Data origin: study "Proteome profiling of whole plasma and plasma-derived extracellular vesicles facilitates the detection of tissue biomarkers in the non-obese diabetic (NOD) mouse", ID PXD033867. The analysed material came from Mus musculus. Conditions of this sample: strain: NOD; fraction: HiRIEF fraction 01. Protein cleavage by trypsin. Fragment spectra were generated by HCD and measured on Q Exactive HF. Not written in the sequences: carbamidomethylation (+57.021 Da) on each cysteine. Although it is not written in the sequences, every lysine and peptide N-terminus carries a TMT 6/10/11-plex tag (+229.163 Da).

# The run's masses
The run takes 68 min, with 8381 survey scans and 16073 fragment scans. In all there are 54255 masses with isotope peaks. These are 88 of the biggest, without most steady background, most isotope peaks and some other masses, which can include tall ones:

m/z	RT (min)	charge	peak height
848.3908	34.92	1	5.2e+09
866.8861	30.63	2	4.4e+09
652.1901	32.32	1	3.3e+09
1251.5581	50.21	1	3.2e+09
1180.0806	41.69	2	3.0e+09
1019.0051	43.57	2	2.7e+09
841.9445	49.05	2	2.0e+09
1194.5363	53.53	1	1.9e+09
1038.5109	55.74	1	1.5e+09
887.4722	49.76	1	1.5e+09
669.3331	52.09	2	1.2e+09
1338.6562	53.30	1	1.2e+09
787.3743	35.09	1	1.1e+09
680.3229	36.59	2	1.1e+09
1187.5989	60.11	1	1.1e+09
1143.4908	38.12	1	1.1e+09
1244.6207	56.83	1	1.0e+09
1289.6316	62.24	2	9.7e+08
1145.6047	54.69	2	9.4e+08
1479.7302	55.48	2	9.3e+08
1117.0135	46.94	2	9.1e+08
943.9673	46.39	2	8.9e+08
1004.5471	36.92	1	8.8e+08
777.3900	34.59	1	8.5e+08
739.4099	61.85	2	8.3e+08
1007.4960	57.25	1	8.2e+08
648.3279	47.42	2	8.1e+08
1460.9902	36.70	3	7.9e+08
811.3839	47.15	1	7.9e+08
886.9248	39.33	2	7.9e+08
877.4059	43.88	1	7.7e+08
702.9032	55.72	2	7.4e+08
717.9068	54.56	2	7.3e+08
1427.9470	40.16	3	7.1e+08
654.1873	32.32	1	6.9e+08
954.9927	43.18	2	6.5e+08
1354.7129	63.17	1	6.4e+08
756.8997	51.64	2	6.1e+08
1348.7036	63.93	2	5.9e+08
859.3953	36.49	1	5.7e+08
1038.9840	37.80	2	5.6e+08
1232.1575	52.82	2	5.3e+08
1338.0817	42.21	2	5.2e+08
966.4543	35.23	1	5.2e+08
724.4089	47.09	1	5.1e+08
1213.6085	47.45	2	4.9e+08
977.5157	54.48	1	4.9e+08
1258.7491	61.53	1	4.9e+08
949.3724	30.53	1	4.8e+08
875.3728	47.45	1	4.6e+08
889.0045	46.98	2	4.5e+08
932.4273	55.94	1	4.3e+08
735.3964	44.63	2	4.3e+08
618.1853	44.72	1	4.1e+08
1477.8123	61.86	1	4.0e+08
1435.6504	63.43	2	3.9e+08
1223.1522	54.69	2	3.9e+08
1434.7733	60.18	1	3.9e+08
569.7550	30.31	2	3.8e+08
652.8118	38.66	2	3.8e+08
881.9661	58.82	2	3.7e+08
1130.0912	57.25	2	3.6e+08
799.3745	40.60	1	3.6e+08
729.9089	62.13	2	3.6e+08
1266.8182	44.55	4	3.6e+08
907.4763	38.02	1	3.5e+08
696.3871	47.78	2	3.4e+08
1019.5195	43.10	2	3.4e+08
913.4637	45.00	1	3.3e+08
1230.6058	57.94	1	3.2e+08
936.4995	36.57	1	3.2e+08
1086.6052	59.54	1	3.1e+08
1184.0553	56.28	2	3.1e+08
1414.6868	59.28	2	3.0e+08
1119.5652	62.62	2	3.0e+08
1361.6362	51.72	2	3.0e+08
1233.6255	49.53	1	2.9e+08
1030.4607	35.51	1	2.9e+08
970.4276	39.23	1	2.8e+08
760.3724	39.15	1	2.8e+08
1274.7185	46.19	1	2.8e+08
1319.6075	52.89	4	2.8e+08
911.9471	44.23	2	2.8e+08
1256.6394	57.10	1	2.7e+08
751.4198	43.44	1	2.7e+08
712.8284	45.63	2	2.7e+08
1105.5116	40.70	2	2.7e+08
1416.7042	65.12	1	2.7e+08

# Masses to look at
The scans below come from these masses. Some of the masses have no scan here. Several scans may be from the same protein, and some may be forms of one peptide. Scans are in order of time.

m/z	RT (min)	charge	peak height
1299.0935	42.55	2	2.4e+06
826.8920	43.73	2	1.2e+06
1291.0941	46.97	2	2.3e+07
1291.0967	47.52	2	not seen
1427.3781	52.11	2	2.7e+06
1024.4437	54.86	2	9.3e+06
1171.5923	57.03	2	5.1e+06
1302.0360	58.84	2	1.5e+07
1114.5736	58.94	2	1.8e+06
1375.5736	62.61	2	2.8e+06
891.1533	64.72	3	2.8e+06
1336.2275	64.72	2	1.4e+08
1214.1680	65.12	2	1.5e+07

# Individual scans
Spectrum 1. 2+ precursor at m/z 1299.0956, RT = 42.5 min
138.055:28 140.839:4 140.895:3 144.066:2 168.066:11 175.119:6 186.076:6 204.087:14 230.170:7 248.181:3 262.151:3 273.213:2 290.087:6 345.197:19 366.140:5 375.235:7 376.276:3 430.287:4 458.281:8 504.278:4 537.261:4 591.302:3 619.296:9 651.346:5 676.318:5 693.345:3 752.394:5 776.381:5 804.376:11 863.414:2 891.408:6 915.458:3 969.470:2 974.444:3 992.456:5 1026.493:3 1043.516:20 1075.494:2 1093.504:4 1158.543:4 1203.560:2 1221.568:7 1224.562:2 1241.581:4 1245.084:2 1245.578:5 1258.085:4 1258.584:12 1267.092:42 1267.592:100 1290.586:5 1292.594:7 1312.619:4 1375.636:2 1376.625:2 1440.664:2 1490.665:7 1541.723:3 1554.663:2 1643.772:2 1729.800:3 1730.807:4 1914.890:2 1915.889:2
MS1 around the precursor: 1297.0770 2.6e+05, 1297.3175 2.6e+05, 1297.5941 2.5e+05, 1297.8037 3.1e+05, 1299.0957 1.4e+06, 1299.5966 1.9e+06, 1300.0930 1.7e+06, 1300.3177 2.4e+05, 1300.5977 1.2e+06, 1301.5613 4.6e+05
Peak annotations: {"y(1)+ +R": 175.119, "y(2)+ +S": 262.151, "y(3)+ +L": 375.235, "y(4)+ +E": 504.278, "y(5)+ +F": 651.346, "y(6)+ +T": 752.394, "y(7)+ +Y": 915.458, "y(8)+ +Q": 1043.516, "y(9)+ +D": 1158.543, "y(11)+ +AM(ox)": 1376.625, "b(1)+ +D": 345.197, "b(2)+ +L": 458.281, "b(5)+ +CGQ(deam)": 804.376, "b(6)+ +S": 891.408, "b(7)+ +T": 992.456, "b(8)+ +T": 1093.504, "b(9)+ +Q": 1221.568, "b(10)+ +A": 1292.594, "b(12)+ +M(ox)D": 1554.663, "y(8)-NH3+": 1026.493, "y(10)-CH4SO+": 1241.581, "y(11)-CH4SO+": 1312.619, "y(13)-CH4SO+": 1541.723, "y(15)-CH4SO+": 1729.800, "b(7)-H2O+": 974.444, "b(8)-H2O+": 1075.494, "b(9)-H2O+": 1203.560, "b(11)-CH4SO+": 1375.636, "b(12)-CH4SO+": 1490.665, "a(2)+": 430.287, "a(5)+": 776.381, "a(6)+": 863.414, "precursor-CH4SO++": 1267.092, "precursor-NH3++": 1290.586, "intact tag": 230.170, "precursor-CH4SO++ 13C": 1267.592, "y(15)-CH4SO+ 13C": 1730.807}
Peptide matches:
* DLCGQ(deam)STTQAM(ox)DQYTFELSR 45%
Source protein: Vitamin D-binding protein (Gc, P21614), if the peptide is right

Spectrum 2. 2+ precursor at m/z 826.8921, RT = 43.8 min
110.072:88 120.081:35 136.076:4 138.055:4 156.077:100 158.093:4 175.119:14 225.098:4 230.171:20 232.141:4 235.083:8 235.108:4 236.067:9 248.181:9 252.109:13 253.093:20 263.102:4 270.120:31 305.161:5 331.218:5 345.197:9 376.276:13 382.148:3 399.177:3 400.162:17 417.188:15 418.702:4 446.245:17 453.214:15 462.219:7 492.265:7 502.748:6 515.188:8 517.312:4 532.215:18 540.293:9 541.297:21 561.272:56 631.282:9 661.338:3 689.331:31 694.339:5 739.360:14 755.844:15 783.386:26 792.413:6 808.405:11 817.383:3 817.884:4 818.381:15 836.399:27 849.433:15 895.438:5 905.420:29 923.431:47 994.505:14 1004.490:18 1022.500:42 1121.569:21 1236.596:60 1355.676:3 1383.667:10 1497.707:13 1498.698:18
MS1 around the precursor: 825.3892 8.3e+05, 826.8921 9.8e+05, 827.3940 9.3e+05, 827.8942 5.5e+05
Peak annotations: {"y(1)+ +H": 156.077, "y(2)+ +N": 270.120, "y(3)+ +F": 417.188, "y(4)+ +D": 532.215, "y(5)+ +V": 631.282, "y(7)+ +SV": 817.383, "b(1)+ +T": 331.218, "b(2)+ +D": 446.245, "b(3)+ +D": 561.272, "b(4)+ +Q": 689.331, "b(5)+ +F": 836.399, "b(6)+ +S": 923.431, "b(7)+ +V": 1022.500, "b(8)+ +V": 1121.569, "b(9)+ +D": 1236.596, "b(10)+ +F": 1383.667, "b(11)+ +N": 1497.707, "y(2)-H2O+": 252.109, "y(2)-NH3+": 253.093, "y(3)-H2O+": 399.177, "y(3)-NH3+": 400.162, "y(4)-NH3+": 515.188, "b(6)-H2O+": 905.420, "b(7)-H2O+": 1004.490, "a(4)+": 661.338, "a(5)+": 808.405, "a(6)+": 895.438, "a(7)+": 994.505, "a(10)+": 1355.676, "precursor-H2O++": 817.884, "precursor-NH3++": 818.381, "internal FS": 235.108, "internal DF": 263.102, "Imm-H": 110.072, "Imm-F": 120.081, "intact tag": 230.171, "b(11)+ 13C": 1498.698}
Peptide matches:
* TDDQFSVVDFNH 99%
Source protein: Inter-alpha-trypsin inhibitor heavy chain H2 (Itih2, Q61703)

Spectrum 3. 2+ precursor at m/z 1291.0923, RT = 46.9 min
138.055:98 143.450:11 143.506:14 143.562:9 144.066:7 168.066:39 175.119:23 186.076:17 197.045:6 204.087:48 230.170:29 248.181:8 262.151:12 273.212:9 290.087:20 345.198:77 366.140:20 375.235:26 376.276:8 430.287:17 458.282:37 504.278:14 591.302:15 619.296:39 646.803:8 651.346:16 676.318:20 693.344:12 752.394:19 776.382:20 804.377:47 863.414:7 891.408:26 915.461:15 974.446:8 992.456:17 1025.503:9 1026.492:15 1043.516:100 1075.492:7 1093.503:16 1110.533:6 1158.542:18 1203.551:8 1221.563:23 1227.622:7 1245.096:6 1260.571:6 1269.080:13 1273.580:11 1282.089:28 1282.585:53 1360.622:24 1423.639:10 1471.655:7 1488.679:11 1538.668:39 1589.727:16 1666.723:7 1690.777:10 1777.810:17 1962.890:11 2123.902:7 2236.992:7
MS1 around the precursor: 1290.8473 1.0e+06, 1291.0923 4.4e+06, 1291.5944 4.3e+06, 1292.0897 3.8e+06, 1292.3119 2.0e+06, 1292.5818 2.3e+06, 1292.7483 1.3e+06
Peak annotations: -
Peptide matches: no reliable match

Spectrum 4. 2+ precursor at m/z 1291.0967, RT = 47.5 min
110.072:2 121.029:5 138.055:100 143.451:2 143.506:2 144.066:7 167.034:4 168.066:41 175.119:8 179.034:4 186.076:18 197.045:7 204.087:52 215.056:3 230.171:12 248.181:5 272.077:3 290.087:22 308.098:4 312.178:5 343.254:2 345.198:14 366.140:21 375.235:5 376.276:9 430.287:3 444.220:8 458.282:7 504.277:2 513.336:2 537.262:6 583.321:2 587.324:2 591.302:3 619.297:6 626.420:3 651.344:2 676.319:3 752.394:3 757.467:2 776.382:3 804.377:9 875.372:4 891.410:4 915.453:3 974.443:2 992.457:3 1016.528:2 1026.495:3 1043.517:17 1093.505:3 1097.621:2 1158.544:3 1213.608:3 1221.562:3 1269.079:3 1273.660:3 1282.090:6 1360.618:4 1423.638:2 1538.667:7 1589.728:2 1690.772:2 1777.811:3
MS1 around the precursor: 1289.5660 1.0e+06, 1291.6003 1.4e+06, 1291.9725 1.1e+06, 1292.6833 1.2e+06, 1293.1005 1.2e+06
Peak annotations: {"y(1)+ +R": 175.119, "y(3)+ +LS": 375.235, "y(4)+ +E": 504.277, "y(5)+ +F": 651.344, "y(6)+ +T": 752.394, "y(7)+ +Y": 915.453, "y(8)+ +Q": 1043.517, "y(9)+ +D": 1158.544, "y(11)+ +AM": 1360.618, "y(13)+ +TQ": 1589.728, "y(14)+ +T": 1690.772, "y(15)+ +S": 1777.811, "b(1)+ +D": 345.198, "b(2)+ +L": 458.282, "b(5)+ +CGQ(deam)": 804.377, "b(6)+ +S": 891.410, "b(7)+ +T": 992.457, "b(8)+ +T": 1093.505, "b(9)+ +Q": 1221.562, "b(11)+ +AM": 1423.638, "b(12)+ +D": 1538.667, "y(8)-NH3+": 1026.495, "b(7)-H2O+": 974.443, "a(2)+": 430.287, "a(5)+": 776.382, "precursor-H2O++": 1282.090, "intact tag": 230.171}
Peptide matches:
* DLCGQ(deam)STTQAMDQYTFELSR 50%
Source protein: Vitamin D-binding protein (Gc, P21614), if the peptide is right

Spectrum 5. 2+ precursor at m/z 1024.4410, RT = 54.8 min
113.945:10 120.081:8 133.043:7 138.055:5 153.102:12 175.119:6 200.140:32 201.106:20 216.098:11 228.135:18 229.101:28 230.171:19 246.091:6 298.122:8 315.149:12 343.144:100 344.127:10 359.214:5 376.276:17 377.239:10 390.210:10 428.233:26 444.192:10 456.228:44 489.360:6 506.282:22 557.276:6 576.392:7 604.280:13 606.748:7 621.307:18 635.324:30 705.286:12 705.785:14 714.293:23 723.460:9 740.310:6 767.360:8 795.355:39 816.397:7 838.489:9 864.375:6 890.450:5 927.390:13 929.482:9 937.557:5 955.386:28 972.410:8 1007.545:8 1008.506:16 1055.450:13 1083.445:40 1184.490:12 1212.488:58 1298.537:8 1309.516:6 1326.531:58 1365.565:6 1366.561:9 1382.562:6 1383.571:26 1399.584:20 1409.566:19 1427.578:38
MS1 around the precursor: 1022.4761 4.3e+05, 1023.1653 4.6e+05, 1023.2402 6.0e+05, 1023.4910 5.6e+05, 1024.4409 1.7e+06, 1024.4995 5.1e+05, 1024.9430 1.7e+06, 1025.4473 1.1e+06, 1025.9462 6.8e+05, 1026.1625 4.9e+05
Peak annotations: {"y(5)+": 621.307, "b(1)+ +F": 377.239, "b(2)+ +E": 506.282, "b(3)+ +E": 635.324, "b(4)+ +C": 795.355, "b(5)+ +C": 955.386, "b(6)+ +Q": 1083.445, "b(7)+ +E": 1212.488, "b(8)+ +N": 1326.531, "b(9)+ +T": 1427.578, "y(5)-NH3+": 604.280, "b(9)-H2O+": 1409.566, "a(4)+": 767.360, "a(5)+": 927.390, "a(6)+": 1055.450, "a(7)+": 1184.490, "a(8)+": 1298.537, "a(9)+": 1399.584, "internal PMN": 343.144, "internal NTPM": 444.192, "internal PMNI": 456.228, "Imm-F": 120.081, "Imm-C(cam)": 133.043, "intact tag": 230.171}
Peptide matches:
* FEECCQENTPMNIF 99%
Source protein: Vitamin D-binding protein (Gc, P21614)

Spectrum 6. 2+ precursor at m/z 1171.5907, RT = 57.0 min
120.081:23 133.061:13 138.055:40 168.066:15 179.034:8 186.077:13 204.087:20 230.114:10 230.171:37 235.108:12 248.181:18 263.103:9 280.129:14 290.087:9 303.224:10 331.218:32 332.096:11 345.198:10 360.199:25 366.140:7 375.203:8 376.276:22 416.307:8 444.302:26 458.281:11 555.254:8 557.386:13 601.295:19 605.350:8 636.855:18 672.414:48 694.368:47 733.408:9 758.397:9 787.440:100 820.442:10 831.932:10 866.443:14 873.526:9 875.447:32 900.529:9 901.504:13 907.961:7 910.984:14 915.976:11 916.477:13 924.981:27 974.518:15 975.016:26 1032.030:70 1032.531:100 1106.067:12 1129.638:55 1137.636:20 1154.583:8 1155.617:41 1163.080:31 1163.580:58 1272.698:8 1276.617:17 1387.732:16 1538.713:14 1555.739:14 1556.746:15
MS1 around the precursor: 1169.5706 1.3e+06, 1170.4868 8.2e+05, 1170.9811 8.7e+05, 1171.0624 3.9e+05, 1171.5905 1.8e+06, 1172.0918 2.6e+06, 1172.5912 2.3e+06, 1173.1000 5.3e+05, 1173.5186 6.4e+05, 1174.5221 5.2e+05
Peak annotations: {"y(1)+ +N": 133.061, "y(2)+ +F": 280.129, "y(13)+": 1555.739, "b(1)+ +T": 331.218, "b(2)+ +I": 444.302, "b(3)+ +L": 557.386, "b(4)+ +D": 672.414, "b(5)+ +D": 787.440, "b(6)+ +L": 900.529, "b(9)+ +RTD": 1272.698, "b(9)++": 636.855, "b(10)+ +D": 1387.732, "b(10)++": 694.368, "b(11)++ +Q": 758.397, "b(12)++ +F": 831.932, "b(13)++ +S": 875.447, "b(14)++ +V": 924.981, "b(15)++ +V": 974.518, "b(16)++ +D": 1032.030, "y(2)-NH3+": 263.103, "y(13)-NH3+": 1538.713, "b(13)-H2O++": 866.443, "b(14)-H2O++": 915.976, "b(14)-NH3++": 916.477, "a(1)+": 303.224, "a(2)+": 416.307, "precursor-NH3++": 1163.080, "internal FS": 235.108, "Imm-F": 120.081, "intact tag": 230.171, "b(15)++ 13C": 975.016, "b(16)++ 13C": 1032.531, "precursor-NH3++ 13C": 1163.580, "y(13)+ 13C": 1556.746}
Peptide matches:
* TILDDLRTDDQFSVVDFN 99%
Source protein: Inter-alpha-trypsin inhibitor heavy chain H2 (Itih2, Q61703)

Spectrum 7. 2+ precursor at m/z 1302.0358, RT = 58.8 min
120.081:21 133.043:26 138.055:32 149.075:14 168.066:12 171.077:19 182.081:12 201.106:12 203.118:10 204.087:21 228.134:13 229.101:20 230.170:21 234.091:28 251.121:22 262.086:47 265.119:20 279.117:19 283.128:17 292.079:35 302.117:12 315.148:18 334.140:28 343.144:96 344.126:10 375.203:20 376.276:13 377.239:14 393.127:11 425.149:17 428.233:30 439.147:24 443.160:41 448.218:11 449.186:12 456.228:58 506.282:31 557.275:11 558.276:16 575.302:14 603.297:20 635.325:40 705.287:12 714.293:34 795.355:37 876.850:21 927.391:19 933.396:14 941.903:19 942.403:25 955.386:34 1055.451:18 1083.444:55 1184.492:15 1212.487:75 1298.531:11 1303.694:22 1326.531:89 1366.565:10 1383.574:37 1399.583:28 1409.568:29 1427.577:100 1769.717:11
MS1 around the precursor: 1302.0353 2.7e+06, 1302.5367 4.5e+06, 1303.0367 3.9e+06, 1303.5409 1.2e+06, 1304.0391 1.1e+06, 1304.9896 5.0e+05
Relative to scan 5, this peptide measures about 555.19 Da heavier. Recurring here: that scan's b(2)+, b(3)+, b(4)+, b(5)+, b(6)+, b(7)+, b(8)+ and b(9)+.
Peak annotations: {"y(1)+ +Y": 182.081, "y(2)+ +T": 283.128, "y(3)+ +C": 443.160, "b(1)+ +F": 377.239, "b(2)+ +E": 506.282, "b(3)+ +E": 635.325, "b(4)+ +C": 795.355, "b(5)+ +C": 955.386, "b(6)+ +Q": 1083.444, "b(7)+ +E": 1212.487, "b(8)+ +N": 1326.531, "b(9)+ +T": 1427.577, "b(12)+ +PMN": 1769.717, "y(2)-H2O+": 265.119, "y(3)-H2O+": 425.149, "b(9)-H2O+": 1409.568, "a(5)+": 927.391, "a(6)+": 1055.451, "a(7)+": 1184.492, "a(8)+": 1298.531, "a(9)+": 1399.583, "internal PMN": 343.144, "internal NIF": 375.203, "internal MCT": 393.127, "internal FMC": 439.147, "internal PMNI": 456.228, "internal PMNIF": 603.297, "Imm-F": 120.081, "Imm-C(cam)": 133.043, "intact tag": 230.170}
Peptide matches:
* FEECCQENTPMNIFMCTY 99%
Source protein: Vitamin D-binding protein (Gc, P21614)

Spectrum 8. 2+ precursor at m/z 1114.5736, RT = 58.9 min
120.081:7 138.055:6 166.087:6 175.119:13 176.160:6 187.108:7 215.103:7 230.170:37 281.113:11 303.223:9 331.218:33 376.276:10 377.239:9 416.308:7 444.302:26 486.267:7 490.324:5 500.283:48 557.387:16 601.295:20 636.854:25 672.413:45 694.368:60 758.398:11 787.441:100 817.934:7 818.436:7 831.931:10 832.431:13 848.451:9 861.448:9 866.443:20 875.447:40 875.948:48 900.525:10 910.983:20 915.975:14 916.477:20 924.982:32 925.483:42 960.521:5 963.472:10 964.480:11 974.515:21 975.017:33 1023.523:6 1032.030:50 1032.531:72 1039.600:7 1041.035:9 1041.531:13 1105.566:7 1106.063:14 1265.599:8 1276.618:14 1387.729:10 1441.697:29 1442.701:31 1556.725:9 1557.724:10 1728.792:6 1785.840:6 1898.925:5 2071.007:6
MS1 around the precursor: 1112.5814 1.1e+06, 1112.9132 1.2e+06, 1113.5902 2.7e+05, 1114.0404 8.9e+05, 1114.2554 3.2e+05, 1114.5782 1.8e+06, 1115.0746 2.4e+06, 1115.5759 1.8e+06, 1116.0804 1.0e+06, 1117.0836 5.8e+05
Compared with scan 6, this peptide measures about 114.03 Da lighter. Recurring here: scan 6's b(10)+, b(10)++, b(11)++, b(12)++, b(13)++, b(14)++, b(15)++ and b(16)++. Shifted by that mass: that scan's y(13)+ to 1441.697 (y(12)+ here).
Peak annotations: {"y(1)+ +F": 166.087, "y(2)+ +D": 281.113, "y(12)+": 1441.697, "y(13)+ +D": 1556.725, "b(1)+ +T": 331.218, "b(2)+ +I": 444.302, "b(3)+ +L": 557.387, "b(4)+ +D": 672.413, "b(5)+ +D": 787.441, "b(6)+ +L": 900.525, "b(9)++ +RTD": 636.854, "b(10)+ +D": 1387.729, "b(10)++": 694.368, "b(11)++ +Q": 758.398, "b(12)++ +F": 831.931, "b(13)++ +S": 875.447, "b(14)++ +V": 924.982, "b(15)++ +V": 974.515, "b(16)++ +D": 1032.030, "b(7)-NH3+": 1039.600, "b(13)-H2O++": 866.443, "b(14)-H2O++": 915.975, "b(14)-NH3++": 916.477, "b(16)-NH3++": 1023.523, "a(1)+": 303.223, "a(2)+": 416.308, "precursor-H2O++": 1105.566, "precursor-NH3++": 1106.063, "internal SV": 187.108, "internal VD": 215.103, "internal DLRT": 486.267, "Imm-F": 120.081, "intact tag": 230.170, "b(12)++ 13C": 832.431, "b(13)++ 13C": 875.948, "b(14)++ 13C": 925.483, "b(15)++ 13C": 975.017, "b(16)++ 13C": 1032.531, "y(12)+ 13C": 1442.701, "y(13)+ 13C": 1557.724}
Peptide matches:
* TILDDLRTDDQFSVVDF 99%
Source protein: Inter-alpha-trypsin inhibitor heavy chain H2 (Itih2, Q61703)

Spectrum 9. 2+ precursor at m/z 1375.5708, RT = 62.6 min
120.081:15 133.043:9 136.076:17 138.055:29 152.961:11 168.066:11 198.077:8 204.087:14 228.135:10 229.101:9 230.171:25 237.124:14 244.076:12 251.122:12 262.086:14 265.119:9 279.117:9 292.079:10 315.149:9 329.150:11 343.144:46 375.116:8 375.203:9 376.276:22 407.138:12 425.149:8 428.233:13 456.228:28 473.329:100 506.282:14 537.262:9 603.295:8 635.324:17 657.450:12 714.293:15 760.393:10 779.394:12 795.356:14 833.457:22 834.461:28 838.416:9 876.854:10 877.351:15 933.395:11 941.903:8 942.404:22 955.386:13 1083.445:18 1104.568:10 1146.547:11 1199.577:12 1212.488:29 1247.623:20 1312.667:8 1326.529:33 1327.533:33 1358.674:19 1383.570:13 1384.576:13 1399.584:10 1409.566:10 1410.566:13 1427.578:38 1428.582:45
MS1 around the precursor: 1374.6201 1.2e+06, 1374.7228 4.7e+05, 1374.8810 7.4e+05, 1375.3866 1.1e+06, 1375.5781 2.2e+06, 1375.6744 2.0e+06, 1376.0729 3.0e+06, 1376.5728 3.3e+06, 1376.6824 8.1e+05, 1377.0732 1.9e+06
Relative to scan 7, the neutral mass is about 147.07 Da heavier. Shared peaks include scan 7's b(2)+, b(3)+, b(4)+, b(5)+, b(6)+, b(7)+, b(8)+ and b(9)+. Moved by the same mass: scan 7's y(1)+ to 329.150 (y(2)+ here).
Peak annotations: {"y(2)+ +YF": 329.150, "b(2)+ +FE": 506.282, "b(3)+ +E": 635.324, "b(4)+ +C": 795.356, "b(5)+ +C": 955.386, "b(6)+ +Q": 1083.445, "b(7)+ +E": 1212.488, "b(8)+ +N": 1326.529, "b(9)+ +T": 1427.578, "b(9)-H2O+": 1409.566, "a(9)+": 1399.584, "internal PMN": 343.144, "internal NIF": 375.203, "internal CTY-H2O": 407.138, "internal CTY": 425.149, "internal PMNI": 456.228, "internal PMNIF": 603.295, "Imm-F": 120.081, "Imm-C(cam)": 133.043, "Imm-Y": 136.076, "intact tag": 230.171, "b(8)+ 13C": 1327.533, "b(9)-H2O+ 13C": 1410.566, "b(9)+ 13C": 1428.582}
Peptide matches:
* FEECCQENTPMNIFMCTYF 99%
Source protein: Vitamin D-binding protein (Gc, P21614)

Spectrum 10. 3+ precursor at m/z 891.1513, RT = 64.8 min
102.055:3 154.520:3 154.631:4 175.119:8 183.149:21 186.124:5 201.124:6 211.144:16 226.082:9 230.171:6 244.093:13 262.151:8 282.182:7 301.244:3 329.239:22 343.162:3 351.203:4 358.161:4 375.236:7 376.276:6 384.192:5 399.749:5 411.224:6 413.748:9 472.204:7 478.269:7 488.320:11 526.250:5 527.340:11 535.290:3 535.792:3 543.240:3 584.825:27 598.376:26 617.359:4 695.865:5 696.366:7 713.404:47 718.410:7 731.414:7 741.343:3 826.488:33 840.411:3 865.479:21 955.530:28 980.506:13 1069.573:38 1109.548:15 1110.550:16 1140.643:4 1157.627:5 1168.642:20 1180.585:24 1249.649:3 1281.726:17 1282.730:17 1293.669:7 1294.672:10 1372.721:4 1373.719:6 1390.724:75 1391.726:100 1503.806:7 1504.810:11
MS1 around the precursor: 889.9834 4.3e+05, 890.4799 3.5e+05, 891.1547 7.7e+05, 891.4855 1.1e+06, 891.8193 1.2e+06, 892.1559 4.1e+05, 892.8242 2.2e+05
Peak annotations: {"y(1)+ +R": 175.119, "y(2)+ +S": 262.151, "y(3)+ +L": 375.236, "y(4)+ +I": 488.320, "y(5)+ +E": 617.359, "y(6)+ +T": 718.410, "y(7)+ +F": 865.479, "y(8)+ +D": 980.506, "y(9)+ +E": 1109.548, "y(10)+ +A": 1180.585, "y(11)+ +L": 1293.669, "y(12)+ +P": 1390.724, "y(12)++": 695.865, "y(13)+ +L": 1503.806, "b(1)+ +V": 329.239, "b(3)+ +PT": 527.340, "b(4)+ +A": 598.376, "b(5)+ +N(deam)": 713.404, "b(6)+ +L": 826.488, "b(7)+ +E": 955.530, "b(8)+ +N": 1069.573, "b(9)+ +V": 1168.642, "b(10)+ +L": 1281.726, "y(12)-H2O+": 1372.721, "a(1)+": 301.244, "a(9)+": 1140.643, "internal LP-CO": 183.149, "internal LS": 201.124, "internal LP": 211.144, "internal EN-H2O": 226.082, "internal EN": 244.093, "internal PLA": 282.182, "internal ENV": 343.162, "internal N(deam)LE": 358.161, "internal PLAE": 411.224, "internal N(deam)LEN": 472.204, "internal PLAED": 526.250, "Imm-E": 102.055, "intact tag": 230.171, "y(12)++ 13C": 696.366, "y(9)+ 13C": 1110.550, "b(10)+ 13C": 1282.730, "y(11)+ 13C": 1294.672, "y(12)-H2O+ 13C": 1373.719, "y(12)+ 13C": 1391.726, "y(13)+ 13C": 1504.810}
Peptide matches:
* VPTAN(deam)LENVLPLAEDFTEILSR 99%
Source protein: Vitamin D-binding protein (Gc, P21614)

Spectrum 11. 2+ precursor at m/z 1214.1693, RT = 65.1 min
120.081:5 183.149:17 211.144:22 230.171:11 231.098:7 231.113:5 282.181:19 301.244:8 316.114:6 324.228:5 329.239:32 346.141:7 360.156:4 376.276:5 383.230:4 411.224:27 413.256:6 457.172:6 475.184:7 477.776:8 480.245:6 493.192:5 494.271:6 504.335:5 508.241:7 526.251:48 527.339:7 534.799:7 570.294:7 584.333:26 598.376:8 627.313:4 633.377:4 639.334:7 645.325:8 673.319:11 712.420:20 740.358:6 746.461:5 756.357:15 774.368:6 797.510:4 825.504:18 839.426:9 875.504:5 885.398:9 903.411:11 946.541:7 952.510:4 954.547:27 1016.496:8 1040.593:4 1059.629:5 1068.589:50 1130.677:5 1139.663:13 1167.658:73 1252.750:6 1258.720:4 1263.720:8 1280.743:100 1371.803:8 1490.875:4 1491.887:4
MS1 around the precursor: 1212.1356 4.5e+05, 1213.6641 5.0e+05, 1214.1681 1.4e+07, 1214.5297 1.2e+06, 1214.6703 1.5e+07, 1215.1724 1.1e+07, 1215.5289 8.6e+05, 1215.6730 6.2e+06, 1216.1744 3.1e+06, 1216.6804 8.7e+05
Against scan 10, the neutral mass is about 244.11 Da lighter. The peaks in common include that scan's b(1)+, b(3)+ and b(4)+.
Peak annotations: {"b(1)+ +V": 329.239, "b(3)+ +PT": 527.339, "b(4)+ +A": 598.376, "b(5)+ +N": 712.420, "b(6)+ +L": 825.504, "b(7)+ +E": 954.547, "b(8)+ +N": 1068.589, "b(9)+ +V": 1167.658, "b(10)+ +L": 1280.743, "b(12)+ +PL": 1490.875, "b(10)-NH3+": 1263.720, "a(1)+": 301.244, "a(6)+": 797.510, "a(8)+": 1040.593, "a(9)+": 1139.663, "a(10)+": 1252.750, "internal LP-CO": 183.149, "internal LP": 211.144, "internal TE": 231.098, "internal PLA": 282.181, "internal AED": 316.114, "internal LPL": 324.228, "internal PLAE": 411.224, "internal EDFT": 493.192, "internal PLAED": 526.251, "internal PLAEDF": 673.319, "Imm-F": 120.081, "intact tag": 230.171, "b(12)+ 13C": 1491.887}
Peptide matches:
* VPTANLENVLPLAEDFTEIL 99%
Source protein: Vitamin D-binding protein (Gc, P21614)

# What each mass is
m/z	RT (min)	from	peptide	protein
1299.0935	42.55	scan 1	DLCGQ(deam)STTQAM(ox)DQYTFELSR (only a guess)	Gc, if the peptide is right
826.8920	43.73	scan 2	TDDQFSVVDFNH	Itih2
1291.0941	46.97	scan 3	unassigned	-
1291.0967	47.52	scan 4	DLCGQ(deam)STTQAMDQYTFELSR (only a guess)	Gc, if the peptide is right
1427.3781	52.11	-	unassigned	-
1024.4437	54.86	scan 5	FEECCQENTPMNIF	Gc
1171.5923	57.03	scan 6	TILDDLRTDDQFSVVDFN	Itih2
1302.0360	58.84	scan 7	FEECCQENTPMNIFMCTY	Gc
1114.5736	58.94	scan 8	TILDDLRTDDQFSVVDF	Itih2
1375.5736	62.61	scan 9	FEECCQENTPMNIFMCTYF	Gc
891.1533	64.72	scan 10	VPTAN(deam)LENVLPLAEDFTEILSR	Gc
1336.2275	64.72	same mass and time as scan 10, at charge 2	VPTAN(deam)LENVLPLAEDFTEILSR	Gc
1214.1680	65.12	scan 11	VPTANLENVLPLAEDFTEIL	Gc

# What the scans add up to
- Scans 2, 6 and 8: 3 peptides of Inter-alpha-trypsin inhibitor heavy chain H2 (Itih2, Q61703). These scans cover residues 335-353 of its 946 residues.
- Scans 5, 7, 9, 10 and 11: 5 peptides of Vitamin D-binding protein (Gc, P21614). These scans cover residues 243-264 and 296-314 of its 476 residues. Scans 1 and 4 may belong here too.